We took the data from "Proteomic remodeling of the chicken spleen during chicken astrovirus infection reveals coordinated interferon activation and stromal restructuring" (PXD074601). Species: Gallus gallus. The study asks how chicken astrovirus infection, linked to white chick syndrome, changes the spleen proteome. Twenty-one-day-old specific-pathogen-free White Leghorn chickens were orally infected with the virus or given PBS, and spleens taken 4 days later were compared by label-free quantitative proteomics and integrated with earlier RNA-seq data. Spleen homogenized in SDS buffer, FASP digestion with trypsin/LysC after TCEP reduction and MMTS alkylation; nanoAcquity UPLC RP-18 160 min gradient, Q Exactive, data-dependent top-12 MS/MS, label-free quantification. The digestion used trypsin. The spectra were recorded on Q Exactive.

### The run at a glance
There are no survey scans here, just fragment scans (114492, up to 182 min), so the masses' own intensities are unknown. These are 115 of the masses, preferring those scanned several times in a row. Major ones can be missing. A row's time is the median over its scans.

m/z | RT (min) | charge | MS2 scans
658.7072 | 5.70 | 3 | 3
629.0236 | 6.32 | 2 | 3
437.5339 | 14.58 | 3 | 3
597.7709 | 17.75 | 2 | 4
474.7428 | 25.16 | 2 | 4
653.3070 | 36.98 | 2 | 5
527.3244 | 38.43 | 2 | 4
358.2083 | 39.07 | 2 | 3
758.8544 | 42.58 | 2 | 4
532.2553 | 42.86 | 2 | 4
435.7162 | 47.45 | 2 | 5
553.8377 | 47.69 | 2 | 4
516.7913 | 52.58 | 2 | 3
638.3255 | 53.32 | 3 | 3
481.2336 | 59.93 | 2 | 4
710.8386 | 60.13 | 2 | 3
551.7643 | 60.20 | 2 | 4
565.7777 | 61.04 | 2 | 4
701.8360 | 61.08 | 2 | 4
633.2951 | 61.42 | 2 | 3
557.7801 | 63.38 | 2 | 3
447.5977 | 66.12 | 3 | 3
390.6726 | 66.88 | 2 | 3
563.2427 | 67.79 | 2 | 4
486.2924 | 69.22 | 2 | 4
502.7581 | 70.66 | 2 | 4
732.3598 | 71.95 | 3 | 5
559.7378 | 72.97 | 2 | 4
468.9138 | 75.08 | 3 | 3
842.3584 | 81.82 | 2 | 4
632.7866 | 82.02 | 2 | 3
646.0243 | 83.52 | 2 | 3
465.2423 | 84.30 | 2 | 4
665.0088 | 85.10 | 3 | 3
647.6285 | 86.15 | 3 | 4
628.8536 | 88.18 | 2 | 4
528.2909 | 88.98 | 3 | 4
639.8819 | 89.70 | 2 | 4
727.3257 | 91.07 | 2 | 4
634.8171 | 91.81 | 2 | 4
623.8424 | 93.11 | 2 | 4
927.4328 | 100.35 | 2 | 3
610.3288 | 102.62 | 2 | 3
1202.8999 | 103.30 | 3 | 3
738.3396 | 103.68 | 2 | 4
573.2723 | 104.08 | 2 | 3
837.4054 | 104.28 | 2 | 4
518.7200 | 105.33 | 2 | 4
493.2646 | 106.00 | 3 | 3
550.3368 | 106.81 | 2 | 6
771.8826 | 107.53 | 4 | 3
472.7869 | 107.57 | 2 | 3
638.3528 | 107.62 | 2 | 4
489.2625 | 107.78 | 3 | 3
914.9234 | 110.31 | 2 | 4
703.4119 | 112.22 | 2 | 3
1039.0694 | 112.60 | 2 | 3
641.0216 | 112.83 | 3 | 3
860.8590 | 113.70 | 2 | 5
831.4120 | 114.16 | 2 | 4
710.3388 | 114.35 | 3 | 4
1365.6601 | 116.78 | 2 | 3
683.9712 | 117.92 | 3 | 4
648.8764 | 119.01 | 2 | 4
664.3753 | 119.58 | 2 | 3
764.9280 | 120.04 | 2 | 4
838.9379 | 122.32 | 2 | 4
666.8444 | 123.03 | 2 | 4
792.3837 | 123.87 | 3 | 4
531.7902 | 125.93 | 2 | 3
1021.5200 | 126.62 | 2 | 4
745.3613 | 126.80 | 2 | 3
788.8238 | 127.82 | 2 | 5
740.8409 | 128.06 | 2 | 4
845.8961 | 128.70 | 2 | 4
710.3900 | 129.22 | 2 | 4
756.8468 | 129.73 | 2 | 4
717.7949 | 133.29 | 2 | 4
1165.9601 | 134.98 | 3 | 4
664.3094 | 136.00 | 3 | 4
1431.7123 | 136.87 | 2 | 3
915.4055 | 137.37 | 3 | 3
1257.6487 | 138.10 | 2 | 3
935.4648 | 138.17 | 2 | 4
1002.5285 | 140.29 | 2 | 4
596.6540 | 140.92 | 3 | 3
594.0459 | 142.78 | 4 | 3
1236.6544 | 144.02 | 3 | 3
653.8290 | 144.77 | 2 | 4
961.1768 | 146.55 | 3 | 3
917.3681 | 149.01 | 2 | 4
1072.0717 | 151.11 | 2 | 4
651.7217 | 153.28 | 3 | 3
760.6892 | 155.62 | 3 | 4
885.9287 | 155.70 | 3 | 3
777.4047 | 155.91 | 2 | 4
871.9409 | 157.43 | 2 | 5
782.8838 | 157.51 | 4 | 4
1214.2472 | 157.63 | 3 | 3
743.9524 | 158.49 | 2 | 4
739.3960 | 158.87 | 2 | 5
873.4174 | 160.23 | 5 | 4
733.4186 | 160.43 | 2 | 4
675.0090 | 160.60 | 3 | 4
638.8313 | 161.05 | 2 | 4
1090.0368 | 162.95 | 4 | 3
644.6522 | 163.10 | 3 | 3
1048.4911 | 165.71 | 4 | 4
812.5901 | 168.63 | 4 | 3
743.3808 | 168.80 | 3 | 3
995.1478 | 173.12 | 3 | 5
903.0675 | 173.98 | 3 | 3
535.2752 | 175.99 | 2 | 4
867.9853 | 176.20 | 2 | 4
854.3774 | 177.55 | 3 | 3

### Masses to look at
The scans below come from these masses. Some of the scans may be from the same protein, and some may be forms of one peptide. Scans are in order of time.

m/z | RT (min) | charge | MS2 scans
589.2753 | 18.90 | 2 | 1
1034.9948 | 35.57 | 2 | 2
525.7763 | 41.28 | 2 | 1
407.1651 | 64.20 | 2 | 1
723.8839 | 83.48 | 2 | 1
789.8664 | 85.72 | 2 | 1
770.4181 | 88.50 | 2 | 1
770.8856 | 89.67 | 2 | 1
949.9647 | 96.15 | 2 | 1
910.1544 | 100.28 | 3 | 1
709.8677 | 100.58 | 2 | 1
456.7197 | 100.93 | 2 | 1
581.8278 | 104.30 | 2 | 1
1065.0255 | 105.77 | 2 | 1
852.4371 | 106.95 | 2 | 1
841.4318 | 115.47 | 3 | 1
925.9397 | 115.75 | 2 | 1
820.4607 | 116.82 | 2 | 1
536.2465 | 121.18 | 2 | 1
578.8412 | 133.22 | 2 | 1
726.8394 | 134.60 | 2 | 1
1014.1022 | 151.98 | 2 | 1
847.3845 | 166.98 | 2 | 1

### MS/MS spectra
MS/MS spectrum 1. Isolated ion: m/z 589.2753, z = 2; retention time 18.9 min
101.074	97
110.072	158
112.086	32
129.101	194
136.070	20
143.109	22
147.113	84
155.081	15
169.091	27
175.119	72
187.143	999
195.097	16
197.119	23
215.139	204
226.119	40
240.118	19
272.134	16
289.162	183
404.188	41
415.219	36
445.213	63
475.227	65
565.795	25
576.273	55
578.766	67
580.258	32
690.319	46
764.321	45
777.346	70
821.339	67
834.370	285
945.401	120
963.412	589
Explained peaks: 112.086: imm(R-NH3); 175.119: y1; 187.143: a2; 215.139: b2; 272.134: y2-NH3; 289.162: y2; 404.188: y3; 475.227: y4; 576.273: y5; 690.319: y6; 777.346: y7; 834.370: y8; 945.401: y9-H2O; 963.412: y9
What it could be:
* TIEGSNTADNR: 0.99
Source protein: Myotubularin related protein 6 (MTMR6, A0A8V0XJU8)

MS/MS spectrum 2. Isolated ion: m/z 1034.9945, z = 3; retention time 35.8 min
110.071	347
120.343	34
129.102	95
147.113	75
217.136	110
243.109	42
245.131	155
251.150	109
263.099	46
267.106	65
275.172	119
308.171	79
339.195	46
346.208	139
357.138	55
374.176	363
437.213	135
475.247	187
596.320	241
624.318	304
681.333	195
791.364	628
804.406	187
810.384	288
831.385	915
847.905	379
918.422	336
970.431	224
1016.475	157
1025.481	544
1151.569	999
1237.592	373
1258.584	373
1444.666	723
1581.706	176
Explained peaks: no ion series assigned
What it could be: no peptide assigned

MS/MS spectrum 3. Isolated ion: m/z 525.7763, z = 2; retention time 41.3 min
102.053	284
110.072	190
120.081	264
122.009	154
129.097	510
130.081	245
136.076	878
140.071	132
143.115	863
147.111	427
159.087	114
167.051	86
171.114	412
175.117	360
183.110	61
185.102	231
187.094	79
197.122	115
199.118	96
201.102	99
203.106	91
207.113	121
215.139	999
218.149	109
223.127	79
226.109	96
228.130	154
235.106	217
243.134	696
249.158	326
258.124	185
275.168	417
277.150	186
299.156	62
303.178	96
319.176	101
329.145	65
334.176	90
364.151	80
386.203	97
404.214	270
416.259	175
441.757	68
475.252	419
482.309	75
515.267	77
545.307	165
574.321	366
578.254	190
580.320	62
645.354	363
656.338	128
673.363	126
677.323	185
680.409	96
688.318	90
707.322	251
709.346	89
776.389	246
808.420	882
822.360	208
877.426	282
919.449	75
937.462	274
Explained peaks: 102.053: imm(E); 136.076: imm(Y); 147.111: y1; 171.114: int(AV); 207.113: int(YA-CO); 215.139: a2; 218.149: y2; 235.106: int(YA); 243.134: b2; 275.168: y3; 329.145: int(AEGA); 334.176: int(YAV); 364.151: int(EYA); 386.203: y4-H2O; 404.214: y4; 475.252: y5; 574.321: y6; 645.354: y7; 776.389: b7; 808.420: y8; 919.449: y9-H2O; 937.462: y9
What it could be:
* IEYAVAEGAK: 0.99
Source protein: Serine/threonine-protein kinase N2 (PKN2, E1BYS6)

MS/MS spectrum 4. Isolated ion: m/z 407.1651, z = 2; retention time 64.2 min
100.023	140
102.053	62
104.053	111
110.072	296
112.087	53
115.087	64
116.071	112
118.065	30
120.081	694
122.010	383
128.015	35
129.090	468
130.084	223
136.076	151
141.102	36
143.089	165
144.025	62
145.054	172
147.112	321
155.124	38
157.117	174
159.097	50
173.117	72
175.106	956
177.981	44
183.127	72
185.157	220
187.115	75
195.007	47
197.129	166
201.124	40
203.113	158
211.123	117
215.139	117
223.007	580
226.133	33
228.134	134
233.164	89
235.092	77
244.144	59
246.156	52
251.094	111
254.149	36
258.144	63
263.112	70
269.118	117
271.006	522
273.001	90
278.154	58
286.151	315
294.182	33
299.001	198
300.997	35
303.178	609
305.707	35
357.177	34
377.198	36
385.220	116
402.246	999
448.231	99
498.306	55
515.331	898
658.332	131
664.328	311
Explained peaks: 112.087: imm(R-NH3); 122.010: a1; 271.006: a2; 299.001: b2; 498.306: y5-NH3; 515.331: y5; 664.328: y6
What it could be:
* C[Methylthio]C[Methylthio]AVLGR: 0.70
Source protein: Serine/threonine-protein kinase N2 (PKN2, E1BYS6), if the peptide is right

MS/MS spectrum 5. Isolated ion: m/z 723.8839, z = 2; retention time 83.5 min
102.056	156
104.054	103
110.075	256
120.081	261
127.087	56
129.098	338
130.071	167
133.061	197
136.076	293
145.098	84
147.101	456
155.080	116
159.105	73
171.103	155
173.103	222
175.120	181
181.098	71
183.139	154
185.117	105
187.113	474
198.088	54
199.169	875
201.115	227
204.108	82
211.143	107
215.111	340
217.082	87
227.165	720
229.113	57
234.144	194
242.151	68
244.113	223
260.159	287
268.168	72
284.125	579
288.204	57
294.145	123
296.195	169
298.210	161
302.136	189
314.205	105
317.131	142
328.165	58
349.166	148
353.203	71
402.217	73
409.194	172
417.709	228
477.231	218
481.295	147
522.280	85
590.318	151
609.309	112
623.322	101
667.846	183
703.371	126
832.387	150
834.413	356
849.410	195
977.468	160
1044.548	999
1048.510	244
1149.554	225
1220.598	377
Explained peaks: 104.054: imm(M); 234.144: y2; 298.210: b3; 349.166: y3; 477.231: y4; 590.318: y5; 832.387: y7-NH3; 849.410: y7; 977.468: y8; 1048.510: y9; 1149.554: y10; 1220.598: y11
What it could be:
* LLATAQQMLQDSK: 0.99
Source protein: Serine/threonine-protein kinase N2 (PKN2, E1BYS6)

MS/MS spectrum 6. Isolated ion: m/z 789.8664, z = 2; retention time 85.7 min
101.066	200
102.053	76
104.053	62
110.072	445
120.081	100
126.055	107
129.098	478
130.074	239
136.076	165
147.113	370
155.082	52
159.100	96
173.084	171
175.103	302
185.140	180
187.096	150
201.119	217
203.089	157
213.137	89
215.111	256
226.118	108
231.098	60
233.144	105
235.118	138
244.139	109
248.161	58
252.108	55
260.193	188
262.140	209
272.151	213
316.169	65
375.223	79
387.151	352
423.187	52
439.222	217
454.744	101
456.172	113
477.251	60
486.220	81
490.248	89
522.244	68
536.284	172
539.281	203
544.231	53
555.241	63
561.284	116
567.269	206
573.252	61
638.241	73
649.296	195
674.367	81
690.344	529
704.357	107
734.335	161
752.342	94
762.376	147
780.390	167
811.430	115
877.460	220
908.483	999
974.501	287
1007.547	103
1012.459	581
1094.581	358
Explained peaks: 104.053: imm(M); 110.072: imm(H); 120.081: imm(F); 136.076: imm(Y); 147.113: y1; 203.089: b2; 262.140: y2; 316.169: b3; 375.223: y3; 490.248: y4; 567.269: b5; 638.241: int(PYFDD); 734.335: y6-H2O; 752.342: y6; 1012.459: y8
What it could be:
* MALNHPYFDDLDK: 0.99
Source protein: Cyclin-dependent kinase 1 (CDK1, P13863)

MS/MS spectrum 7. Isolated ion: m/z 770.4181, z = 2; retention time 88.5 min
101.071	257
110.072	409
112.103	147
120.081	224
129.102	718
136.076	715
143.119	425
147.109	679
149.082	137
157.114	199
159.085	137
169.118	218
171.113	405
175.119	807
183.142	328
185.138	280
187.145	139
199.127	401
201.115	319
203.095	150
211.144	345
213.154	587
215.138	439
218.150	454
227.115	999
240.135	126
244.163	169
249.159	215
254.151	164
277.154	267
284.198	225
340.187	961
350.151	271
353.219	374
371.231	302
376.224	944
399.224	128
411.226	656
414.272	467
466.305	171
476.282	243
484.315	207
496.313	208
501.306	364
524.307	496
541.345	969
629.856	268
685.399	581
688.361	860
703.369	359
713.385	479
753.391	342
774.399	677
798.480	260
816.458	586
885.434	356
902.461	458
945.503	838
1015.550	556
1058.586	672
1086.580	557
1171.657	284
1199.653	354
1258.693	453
Explained peaks: 101.071: imm(Q); 129.102: y1-H2O; 211.144: b2; 218.150: y2; 340.187: b3; 411.226: int(PELA); 414.272: y4; 496.313: a5; 501.306: y5; 524.307: b5; 703.369: y7; 713.385: y14²⁺; 774.399: y8; 885.434: y9-NH3; 902.461: y9; 1015.550: y10; 1086.580: y11; 1199.653: y12
What it could be:
* IPELALQASDSPVAK with an M+1 precursor: 0.90
Source protein: Serine/threonine-protein kinase N2 (PKN2, E1BYS6)

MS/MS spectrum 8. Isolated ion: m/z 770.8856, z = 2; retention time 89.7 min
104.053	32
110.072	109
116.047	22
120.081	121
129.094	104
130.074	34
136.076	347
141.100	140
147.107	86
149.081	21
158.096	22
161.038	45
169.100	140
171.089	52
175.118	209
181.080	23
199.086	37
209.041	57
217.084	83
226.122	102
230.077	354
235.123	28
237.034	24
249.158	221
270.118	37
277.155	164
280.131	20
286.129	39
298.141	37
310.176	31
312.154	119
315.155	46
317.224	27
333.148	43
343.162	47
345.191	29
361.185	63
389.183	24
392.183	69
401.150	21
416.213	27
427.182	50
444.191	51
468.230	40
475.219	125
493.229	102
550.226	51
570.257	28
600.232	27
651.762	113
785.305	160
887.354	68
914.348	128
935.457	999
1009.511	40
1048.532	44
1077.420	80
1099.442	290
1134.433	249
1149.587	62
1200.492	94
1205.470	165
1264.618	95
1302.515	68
Explained peaks: 136.076: imm(Y); 175.118: y1; 249.158: a2; 277.155: b2; 392.183: b3; 468.230: y8²⁺; 475.219: b4-H2O; 493.229: b4; 935.457: y8; 1048.532: y9; 1149.587: y10; 1264.618: y11
What it could be:
* YLDTIPSGQYLDR: 0.90
Source protein: Cyclin-dependent kinase 1 (CDK1, P13863)

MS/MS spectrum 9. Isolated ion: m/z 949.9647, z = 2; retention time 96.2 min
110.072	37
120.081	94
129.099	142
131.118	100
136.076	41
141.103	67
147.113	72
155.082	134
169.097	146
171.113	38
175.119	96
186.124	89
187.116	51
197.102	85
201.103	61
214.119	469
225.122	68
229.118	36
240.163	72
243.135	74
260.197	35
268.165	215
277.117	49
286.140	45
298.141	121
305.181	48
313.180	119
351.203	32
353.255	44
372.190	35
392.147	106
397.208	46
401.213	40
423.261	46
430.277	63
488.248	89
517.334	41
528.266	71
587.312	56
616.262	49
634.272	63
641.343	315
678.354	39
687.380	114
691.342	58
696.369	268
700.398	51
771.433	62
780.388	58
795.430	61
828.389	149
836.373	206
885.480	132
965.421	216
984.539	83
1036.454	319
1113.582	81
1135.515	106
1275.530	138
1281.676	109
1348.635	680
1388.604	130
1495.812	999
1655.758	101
Explained peaks: 110.072: imm(H); 147.113: y1; 225.122: b2-NH3; 260.197: y2; 678.354: y6-H2O; 696.369: y6; 795.430: y7; 828.389: y15²⁺; 1275.530: y11; 1388.604: y12; 1655.758: y15
What it could be:
* LQPGIIC[Methylthio]ESDVPHSDIK with an M+2 precursor: 0.70
* LQ[Deamidated]PGIIC[Methylthio]ESDVPHSDIK with an M+1 precursor: 0.20
Source protein: Serine/threonine-protein kinase N2 (PKN2, E1BYS6)

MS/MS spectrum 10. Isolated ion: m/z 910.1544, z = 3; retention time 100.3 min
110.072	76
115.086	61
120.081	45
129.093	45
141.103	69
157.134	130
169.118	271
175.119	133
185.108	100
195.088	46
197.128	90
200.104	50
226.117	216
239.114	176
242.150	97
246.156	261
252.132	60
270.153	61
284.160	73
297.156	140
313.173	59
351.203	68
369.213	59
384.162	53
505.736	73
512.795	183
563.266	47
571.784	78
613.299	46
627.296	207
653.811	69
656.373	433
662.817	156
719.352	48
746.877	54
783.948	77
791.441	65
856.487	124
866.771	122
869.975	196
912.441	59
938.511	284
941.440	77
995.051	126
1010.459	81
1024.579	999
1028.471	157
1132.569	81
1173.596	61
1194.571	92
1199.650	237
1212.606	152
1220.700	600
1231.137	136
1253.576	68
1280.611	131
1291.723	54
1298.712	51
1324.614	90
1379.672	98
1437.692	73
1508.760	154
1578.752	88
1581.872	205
Explained peaks: 110.072: imm(H); 120.081: imm(F); 157.134: a2; 175.119: y1; 197.128: int(PV); 200.104: int(QA); 226.117: int(PQ); 246.156: y2; 297.156: int(PQA); 369.213: y7-H2O²⁺; 512.795: y10²⁺; 656.373: y6; 719.352: b14²⁺; 856.487: y8; 1024.579: y10; 1173.596: y23²⁺; 1194.571: b12-H2O; 1212.606: b12; 1220.700: y12; 1291.723: y13; 1437.692: b14; 1508.760: b15
What it could be:
* AIPTVNHSGTFSPQAPVPATVPVVDAR: 0.90
Source protein: Serine/threonine-protein kinase N2 (PKN2, E1BYS6)

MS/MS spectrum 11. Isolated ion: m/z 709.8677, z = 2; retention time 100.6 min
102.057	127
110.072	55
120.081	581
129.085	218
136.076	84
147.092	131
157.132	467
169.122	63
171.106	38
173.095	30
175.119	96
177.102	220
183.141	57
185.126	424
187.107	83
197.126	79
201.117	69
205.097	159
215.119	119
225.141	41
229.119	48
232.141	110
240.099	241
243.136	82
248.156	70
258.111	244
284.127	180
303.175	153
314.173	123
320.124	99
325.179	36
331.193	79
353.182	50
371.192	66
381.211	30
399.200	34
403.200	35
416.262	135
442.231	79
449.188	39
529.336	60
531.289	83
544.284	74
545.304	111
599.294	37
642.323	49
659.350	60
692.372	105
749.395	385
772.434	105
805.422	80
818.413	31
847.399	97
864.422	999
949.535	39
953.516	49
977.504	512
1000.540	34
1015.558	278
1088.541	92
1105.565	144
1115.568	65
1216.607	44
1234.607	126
Explained peaks: 120.081: imm(F); 175.119: y1; 177.102: a2; 205.097: b2; 531.289: y5; 642.323: y6-NH3; 659.350: y6; 772.434: y7; 1000.540: y9; 1115.568: y10
What it could be:
* GFVDDIIQPSATR: 0.85
Source protein: Propionyl-CoA carboxylase beta chain, mitochondrial (PCCB, A0A8V0ZX51)

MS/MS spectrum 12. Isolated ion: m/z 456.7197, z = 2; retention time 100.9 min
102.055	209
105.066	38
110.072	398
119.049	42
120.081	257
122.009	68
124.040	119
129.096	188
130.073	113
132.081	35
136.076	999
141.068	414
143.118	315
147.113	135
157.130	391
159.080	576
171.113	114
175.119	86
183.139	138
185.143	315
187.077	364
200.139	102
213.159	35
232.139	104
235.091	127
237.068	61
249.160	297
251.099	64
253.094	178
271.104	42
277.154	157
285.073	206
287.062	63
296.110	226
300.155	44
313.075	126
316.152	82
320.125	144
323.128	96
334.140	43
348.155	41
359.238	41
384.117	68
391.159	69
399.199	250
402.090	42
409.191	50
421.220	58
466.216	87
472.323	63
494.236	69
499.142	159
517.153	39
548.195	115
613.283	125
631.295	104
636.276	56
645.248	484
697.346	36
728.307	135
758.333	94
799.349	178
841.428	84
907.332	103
Explained peaks: 120.081: imm(F); 147.113: y1; 296.110: y2; 300.155: b3; 409.191: y3; 466.216: y4; 613.283: y5; 728.307: y6; 799.349: y7
What it could be:
* IADFGLC[Methylthio]K: 0.99
Source protein: Serine/threonine-protein kinase N2 (PKN2, E1BYS6)

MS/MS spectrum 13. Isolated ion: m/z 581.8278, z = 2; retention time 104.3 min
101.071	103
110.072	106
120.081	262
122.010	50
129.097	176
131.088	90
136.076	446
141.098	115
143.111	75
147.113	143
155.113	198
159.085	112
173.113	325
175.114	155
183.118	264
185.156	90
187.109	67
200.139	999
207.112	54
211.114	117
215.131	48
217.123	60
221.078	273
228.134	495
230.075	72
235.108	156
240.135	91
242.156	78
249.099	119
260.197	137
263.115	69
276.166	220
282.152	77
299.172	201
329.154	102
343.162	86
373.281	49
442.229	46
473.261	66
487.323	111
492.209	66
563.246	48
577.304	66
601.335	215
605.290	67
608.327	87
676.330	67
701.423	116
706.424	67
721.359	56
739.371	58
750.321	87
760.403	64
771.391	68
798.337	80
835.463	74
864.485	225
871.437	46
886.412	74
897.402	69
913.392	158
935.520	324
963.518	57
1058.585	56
Explained peaks: 136.076: imm(Y); 147.113: y1; 200.139: a2; 228.134: b2; 260.197: y2; 299.172: b3; 343.162: int(DNI); 373.281: y3; 442.229: int(VDNI); 487.323: y4; 492.209: int(YVDN); 676.330: b6; 701.423: y6; 864.485: y7; 935.520: y8
What it could be:
* NLAYVDNILK: 0.99
Source protein: Serine/threonine-protein kinase N2 (PKN2, E1BYS6)

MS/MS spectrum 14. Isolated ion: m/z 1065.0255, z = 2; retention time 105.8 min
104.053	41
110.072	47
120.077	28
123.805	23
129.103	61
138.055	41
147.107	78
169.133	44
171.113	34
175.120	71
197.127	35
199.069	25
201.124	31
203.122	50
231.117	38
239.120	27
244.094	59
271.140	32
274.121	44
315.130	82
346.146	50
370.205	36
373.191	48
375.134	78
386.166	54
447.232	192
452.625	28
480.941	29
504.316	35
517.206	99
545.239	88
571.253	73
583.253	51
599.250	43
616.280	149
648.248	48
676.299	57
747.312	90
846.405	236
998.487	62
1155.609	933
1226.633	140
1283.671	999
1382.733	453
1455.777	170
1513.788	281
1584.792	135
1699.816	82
Explained peaks: 104.053: imm(M); 169.133: int(PV-CO); 171.113: int(IG); 175.120: y1; 197.127: int(PV); 203.122: a2; 231.117: b2; 244.094: int(DQ); 271.140: int(QAA); 274.121: int(AAM); 315.130: int(DQA); 346.146: b3; 373.191: int(AAMV); 375.134: int(MDQ); 386.166: int(DQAA); 447.232: y5; 545.239: b5; 599.250: b6-NH3; 616.280: b6; 676.299: y7; 747.312: b7; 846.405: y9; 1155.609: y12; 1226.633: y13; 1283.671: b13; 1382.733: y15; 1513.788: y16; 1584.792: y17
What it could be:
* VMDQAAMVGAPVIGLNDSGGAR: 0.99
Source protein: Propionyl-CoA carboxylase beta chain, mitochondrial (PCCB, A0A8V0ZX51)

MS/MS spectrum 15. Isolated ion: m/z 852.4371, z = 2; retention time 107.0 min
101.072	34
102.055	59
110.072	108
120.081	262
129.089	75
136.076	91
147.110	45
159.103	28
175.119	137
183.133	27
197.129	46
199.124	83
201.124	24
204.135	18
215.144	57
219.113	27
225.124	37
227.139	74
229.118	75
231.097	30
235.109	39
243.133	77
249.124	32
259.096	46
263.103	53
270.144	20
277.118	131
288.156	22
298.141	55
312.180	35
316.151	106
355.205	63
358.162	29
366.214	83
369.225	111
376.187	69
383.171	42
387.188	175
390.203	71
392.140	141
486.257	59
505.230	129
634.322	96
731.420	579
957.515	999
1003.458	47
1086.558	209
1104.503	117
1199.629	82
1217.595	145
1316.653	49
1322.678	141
Explained peaks: 102.055: imm(E); 120.081: imm(F); 175.119: y1; 201.124: a2; 225.124: int(EL-H2O); 229.118: b2; 235.109: int(DF-CO); 243.133: int(EL); 249.124: int(FE-CO); 263.103: int(DF); 277.118: int(FE); 366.214: y7²⁺; 369.225: y3; 376.187: b3; 390.203: int(FEL); 505.230: b4; 731.420: y7; 957.515: y9; 1086.558: y10
What it could be:
* LDFELEPEPPPAPPR: 0.99
Source protein: Serine/threonine-protein kinase N2 (PKN2, E1BYS6)

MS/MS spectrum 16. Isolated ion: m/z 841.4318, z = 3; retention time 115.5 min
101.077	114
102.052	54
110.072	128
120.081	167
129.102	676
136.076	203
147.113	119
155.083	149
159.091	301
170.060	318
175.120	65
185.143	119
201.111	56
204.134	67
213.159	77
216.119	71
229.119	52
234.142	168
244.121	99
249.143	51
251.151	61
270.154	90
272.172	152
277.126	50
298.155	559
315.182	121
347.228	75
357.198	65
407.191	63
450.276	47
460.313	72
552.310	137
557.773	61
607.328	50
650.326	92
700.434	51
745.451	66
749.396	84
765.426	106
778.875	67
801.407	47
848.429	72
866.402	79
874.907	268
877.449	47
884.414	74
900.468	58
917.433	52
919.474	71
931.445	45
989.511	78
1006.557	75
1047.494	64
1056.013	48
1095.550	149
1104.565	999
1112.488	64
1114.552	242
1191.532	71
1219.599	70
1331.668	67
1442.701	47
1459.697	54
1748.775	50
Explained peaks: 110.072: imm(H); 129.102: y1-H2O; 147.113: y1; 159.091: imm(W); 234.142: y2; 298.155: b2-NH3; 315.182: b2; 347.228: y3; 460.313: y4; 745.451: y7; 848.429: y15²⁺; 989.511: y9; 1095.550: y21-H2O²⁺; 1104.565: y21²⁺; 1331.668: y12; 1442.701: y13-NH3
What it could be:
* WKPGSLGTHVQNLDEDGLDLLSK: 0.90
Source protein: Cyclin-dependent kinase 1 (CDK1, P13863)

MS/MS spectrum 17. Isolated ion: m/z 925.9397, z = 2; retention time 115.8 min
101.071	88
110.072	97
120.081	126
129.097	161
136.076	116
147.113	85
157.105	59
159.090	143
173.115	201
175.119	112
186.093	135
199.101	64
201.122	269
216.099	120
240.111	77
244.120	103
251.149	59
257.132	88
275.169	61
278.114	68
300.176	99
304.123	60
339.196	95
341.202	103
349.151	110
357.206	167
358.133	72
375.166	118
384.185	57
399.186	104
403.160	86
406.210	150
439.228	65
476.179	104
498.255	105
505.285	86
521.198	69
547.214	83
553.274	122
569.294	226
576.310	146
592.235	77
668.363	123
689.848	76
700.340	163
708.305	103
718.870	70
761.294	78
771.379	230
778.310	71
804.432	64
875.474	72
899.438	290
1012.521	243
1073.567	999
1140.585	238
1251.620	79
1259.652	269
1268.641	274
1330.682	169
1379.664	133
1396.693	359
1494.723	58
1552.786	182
Explained peaks: 136.076: imm(Y); 147.113: y1; 159.090: imm(W); 201.122: y2-NH3; 216.099: a3; 275.169: y3; 349.151: int(ANY); 358.133: b4; 399.186: int(PTAE); 406.210: y4; 498.255: int(PTAEV); 505.285: y5; 521.198: b5; 569.294: int(PTAEVA); 576.310: y6; 592.235: b6; 761.294: b7-NH3; 778.310: b7; 804.432: y8; 875.474: y9; 1073.567: y11; 1259.652: y12; 1330.682: y13
What it could be:
* GDANYAWPTAEVAVMGAK: 0.99
Source protein: Propionyl-CoA carboxylase beta chain, mitochondrial (PCCB, A0A8V0ZX51)

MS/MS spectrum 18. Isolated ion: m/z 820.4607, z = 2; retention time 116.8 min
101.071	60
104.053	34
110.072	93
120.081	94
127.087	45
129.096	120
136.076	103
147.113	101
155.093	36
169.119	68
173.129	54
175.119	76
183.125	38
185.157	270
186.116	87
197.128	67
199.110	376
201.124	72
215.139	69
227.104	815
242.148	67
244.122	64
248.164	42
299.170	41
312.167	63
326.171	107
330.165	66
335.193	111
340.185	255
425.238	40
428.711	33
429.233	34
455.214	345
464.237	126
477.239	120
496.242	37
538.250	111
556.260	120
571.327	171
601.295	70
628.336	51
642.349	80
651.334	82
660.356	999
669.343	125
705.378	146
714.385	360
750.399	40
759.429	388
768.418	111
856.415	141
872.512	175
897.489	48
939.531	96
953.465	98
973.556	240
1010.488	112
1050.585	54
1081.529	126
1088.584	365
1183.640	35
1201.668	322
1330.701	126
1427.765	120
Explained peaks: 147.113: y1; 197.128: int(VP); 215.139: int(TI); 227.104: int(PE); 326.171: int(VPE); 330.165: int(LDT); 335.193: y3; 340.185: int(PEL); 425.238: int(VPVE); 429.233: int(DTIV); 455.214: int(PELD); 464.237: y4; 556.260: int(PELDT); 642.349: y6-H2O; 660.356: y6; 669.343: int(PELDTI); 705.378: y13-H2O²⁺; 714.385: y13²⁺; 750.399: b7-H2O; 759.429: y7; 768.418: b7; 872.512: y8; 973.556: y9; 1088.584: y10; 1201.668: y11; 1330.701: y12; 1427.765: y13
What it could be:
* LVPELDTIVPVESTK: 0.99
Source protein: Propionyl-CoA carboxylase beta chain, mitochondrial (PCCB, A0A8V0ZX51)
Probably co-isolated: NVMSAFGLTDDQVAGPPSAPAEER, 3+, precursor 820.39. Ions: 175.119: y1; 601.295: y5; 856.415: y8; 953.465: y9; 1010.488: y10; 1081.529: y11

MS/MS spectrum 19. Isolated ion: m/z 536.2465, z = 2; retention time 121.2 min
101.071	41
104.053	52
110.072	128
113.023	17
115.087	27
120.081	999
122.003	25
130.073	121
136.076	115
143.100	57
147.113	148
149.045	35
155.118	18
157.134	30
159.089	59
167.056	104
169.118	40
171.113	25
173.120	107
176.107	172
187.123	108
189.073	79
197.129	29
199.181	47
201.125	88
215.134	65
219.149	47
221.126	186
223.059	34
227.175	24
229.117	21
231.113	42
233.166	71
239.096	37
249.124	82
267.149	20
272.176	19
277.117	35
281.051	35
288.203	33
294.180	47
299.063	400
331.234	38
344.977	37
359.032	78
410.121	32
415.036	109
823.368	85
Explained peaks: no ion series assigned
What it could be: no confident match

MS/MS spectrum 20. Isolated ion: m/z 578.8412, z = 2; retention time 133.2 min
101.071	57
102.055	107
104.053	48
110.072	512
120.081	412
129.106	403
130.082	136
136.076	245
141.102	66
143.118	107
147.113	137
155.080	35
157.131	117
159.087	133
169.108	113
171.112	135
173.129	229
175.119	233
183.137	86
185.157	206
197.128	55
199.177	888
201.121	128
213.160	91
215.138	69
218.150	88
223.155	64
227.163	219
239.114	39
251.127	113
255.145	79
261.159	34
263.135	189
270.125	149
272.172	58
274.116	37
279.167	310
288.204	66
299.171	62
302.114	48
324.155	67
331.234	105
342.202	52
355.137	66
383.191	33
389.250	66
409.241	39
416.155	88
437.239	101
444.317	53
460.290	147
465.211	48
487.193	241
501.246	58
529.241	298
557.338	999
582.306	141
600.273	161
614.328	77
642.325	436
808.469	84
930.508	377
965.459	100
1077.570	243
Explained peaks: 147.113: y1; 201.121: y2-NH3; 218.150: y2; 299.171: int(NAL); 331.234: y3; 342.202: b3; 416.155: int(DWN); 444.317: y4; 487.193: int(DWNA); 614.328: a5; 642.325: b5; 930.508: y8
What it could be:
* LIDWNALLAK: 0.99
Source protein: Serine/threonine-protein kinase N2 (PKN2, E1BYS6)
Probably co-isolated: DYLHLPPEIVPATLR, 3+, precursor 578.66. Ions: 175.119: y1; 288.204: y2; 389.250: y3; 460.290: y4; 529.241: b4; 557.338: y5

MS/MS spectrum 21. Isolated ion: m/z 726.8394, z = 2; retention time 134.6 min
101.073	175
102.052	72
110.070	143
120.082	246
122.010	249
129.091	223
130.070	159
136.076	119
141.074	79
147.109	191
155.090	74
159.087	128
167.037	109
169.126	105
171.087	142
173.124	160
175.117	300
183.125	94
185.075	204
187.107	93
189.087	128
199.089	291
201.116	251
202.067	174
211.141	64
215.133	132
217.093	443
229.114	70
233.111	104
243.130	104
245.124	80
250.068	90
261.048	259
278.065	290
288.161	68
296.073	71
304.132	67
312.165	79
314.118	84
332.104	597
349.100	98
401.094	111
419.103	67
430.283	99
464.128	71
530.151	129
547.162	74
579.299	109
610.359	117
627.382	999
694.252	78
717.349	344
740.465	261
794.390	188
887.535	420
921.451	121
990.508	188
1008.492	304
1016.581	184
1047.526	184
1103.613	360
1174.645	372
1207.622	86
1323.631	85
Explained peaks: 189.087: a2; 332.104: b3; 579.299: y5; 921.451: y8; 1008.492: y9
What it could be:
* TDDLSNEVC[Methylthio]AVLK: 0.90
Source protein: Serine/threonine-protein kinase N2 (PKN2, E1BYS6)
Probably co-isolated: QC[Methylthio]ASEFIPLLER, 2+, precursor 726.35. Ions: 278.065: b2; 349.100: b3; 627.382: y5; 740.465: y6; 887.535: y7; 1016.581: y8; 1103.613: y9; 1174.645: y10

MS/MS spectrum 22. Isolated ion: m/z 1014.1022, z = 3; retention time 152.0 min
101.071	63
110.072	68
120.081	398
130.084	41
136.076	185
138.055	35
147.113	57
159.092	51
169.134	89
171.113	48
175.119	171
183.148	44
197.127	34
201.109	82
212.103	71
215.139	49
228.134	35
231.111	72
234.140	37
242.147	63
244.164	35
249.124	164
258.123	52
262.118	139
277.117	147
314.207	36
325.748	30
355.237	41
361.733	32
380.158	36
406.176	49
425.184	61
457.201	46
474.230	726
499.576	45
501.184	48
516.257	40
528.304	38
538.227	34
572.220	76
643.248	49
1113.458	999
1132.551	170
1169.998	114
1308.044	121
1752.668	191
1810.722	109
Explained peaks: 120.081: imm(F); 136.076: imm(Y); 169.134: int(PV-CO); 175.119: y1; 197.127: int(PV); 249.124: a2; 262.118: int(FN); 277.117: b2; 406.176: b3-H2O; 425.184: int(FNY); 457.201: y4-NH3; 474.230: y4; 538.227: b4; 1113.458: y19²⁺; 1169.998: y20²⁺
What it could be:
* EFFNYLPLSNRDPAPVC[Methylthio]EC[Methylthio]YDPSDR with an M+1 precursor: 0.90
Source protein: Propionyl-CoA carboxylase beta chain, mitochondrial (PCCB, A0A8V0ZX51)

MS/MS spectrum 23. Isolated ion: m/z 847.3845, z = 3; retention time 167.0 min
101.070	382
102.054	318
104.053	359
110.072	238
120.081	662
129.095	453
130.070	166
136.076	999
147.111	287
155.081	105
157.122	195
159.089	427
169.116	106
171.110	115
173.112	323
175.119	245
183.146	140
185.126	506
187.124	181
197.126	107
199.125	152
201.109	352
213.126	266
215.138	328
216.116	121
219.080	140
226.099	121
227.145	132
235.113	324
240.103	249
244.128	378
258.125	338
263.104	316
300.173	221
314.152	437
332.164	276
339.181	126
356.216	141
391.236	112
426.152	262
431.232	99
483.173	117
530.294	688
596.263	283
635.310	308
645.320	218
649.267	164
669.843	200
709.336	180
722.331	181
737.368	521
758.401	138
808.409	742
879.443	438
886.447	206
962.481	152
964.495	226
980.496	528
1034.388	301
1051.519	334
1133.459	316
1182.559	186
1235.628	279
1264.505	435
Explained peaks: no ion series assigned
What it could be: no reliable match
A peptide near this m/z would explain some peaks: LC[Methylthio]YVALDFEQEMATAASSSSLEK, 3+, precursor 847.05. Ions: 147.111: y1; 426.152: b3; 709.336: b6; 737.368: y7; 808.409: y8; 879.443: y9; 980.496: y10

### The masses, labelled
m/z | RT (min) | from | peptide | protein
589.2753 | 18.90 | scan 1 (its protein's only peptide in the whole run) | TIEGSNTADNR | MTMR6 (rests on one peptide)
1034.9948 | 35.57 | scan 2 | no label | -
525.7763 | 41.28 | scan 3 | IEYAVAEGAK | PKN2
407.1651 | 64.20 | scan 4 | C[Methylthio]C[Methylthio]AVLGR (uncertain) | PKN2, if the peptide is right
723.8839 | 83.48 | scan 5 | LLATAQQMLQDSK | PKN2
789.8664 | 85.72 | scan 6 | MALNHPYFDDLDK | CDK1
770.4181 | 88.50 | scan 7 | IPELALQASDSPVAK with an M+1 precursor | PKN2
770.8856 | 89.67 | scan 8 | YLDTIPSGQYLDR | CDK1
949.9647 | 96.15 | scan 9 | LQPGIIC[Methylthio]ESDVPHSDIK with an M+2 precursor (uncertain) | PKN2
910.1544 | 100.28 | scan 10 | AIPTVNHSGTFSPQAPVPATVPVVDAR | PKN2
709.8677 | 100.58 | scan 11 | GFVDDIIQPSATR | PCCB
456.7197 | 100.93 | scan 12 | IADFGLC[Methylthio]K | PKN2
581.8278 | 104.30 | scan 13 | NLAYVDNILK | PKN2
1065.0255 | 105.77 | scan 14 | VMDQAAMVGAPVIGLNDSGGAR | PCCB
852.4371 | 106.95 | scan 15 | LDFELEPEPPPAPPR | PKN2
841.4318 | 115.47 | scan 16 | WKPGSLGTHVQNLDEDGLDLLSK | CDK1
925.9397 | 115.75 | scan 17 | GDANYAWPTAEVAVMGAK | PCCB
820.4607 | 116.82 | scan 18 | LVPELDTIVPVESTK | PCCB
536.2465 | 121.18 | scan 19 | no label | -
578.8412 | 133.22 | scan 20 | LIDWNALLAK | PKN2
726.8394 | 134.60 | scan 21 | TDDLSNEVC[Methylthio]AVLK | PKN2
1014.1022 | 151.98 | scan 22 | EFFNYLPLSNRDPAPVC[Methylthio]EC[Methylthio]YDPSDR with an M+1 precursor | PCCB
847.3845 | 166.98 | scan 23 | no label | -

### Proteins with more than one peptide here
- Scans 3, 5, 7, 9, 10, 12, 13, 15, 20 and 21: 10 peptides of Serine/threonine-protein kinase N2 (PKN2, E1BYS6). These scans cover residues 135-144, 228-240, 284-293, 441-453, 579-635, 676-692, 856-863 and 976-985 of its 1042 residues. Scan 4 may belong here too.
- Scans 6, 8 and 16: 3 peptides of Cyclin-dependent kinase 1 (CDK1, P13863). These scans cover residues 90-102, 244-266 and 280-292 of its 303 residues.
- Scans 11, 14, 17, 18 and 22: 5 peptides of Propionyl-CoA carboxylase beta chain, mitochondrial (PCCB, A0A8V0ZX51). These scans cover residues 136-157, 265-304, 441-458 and 490-502 of its 574 residues.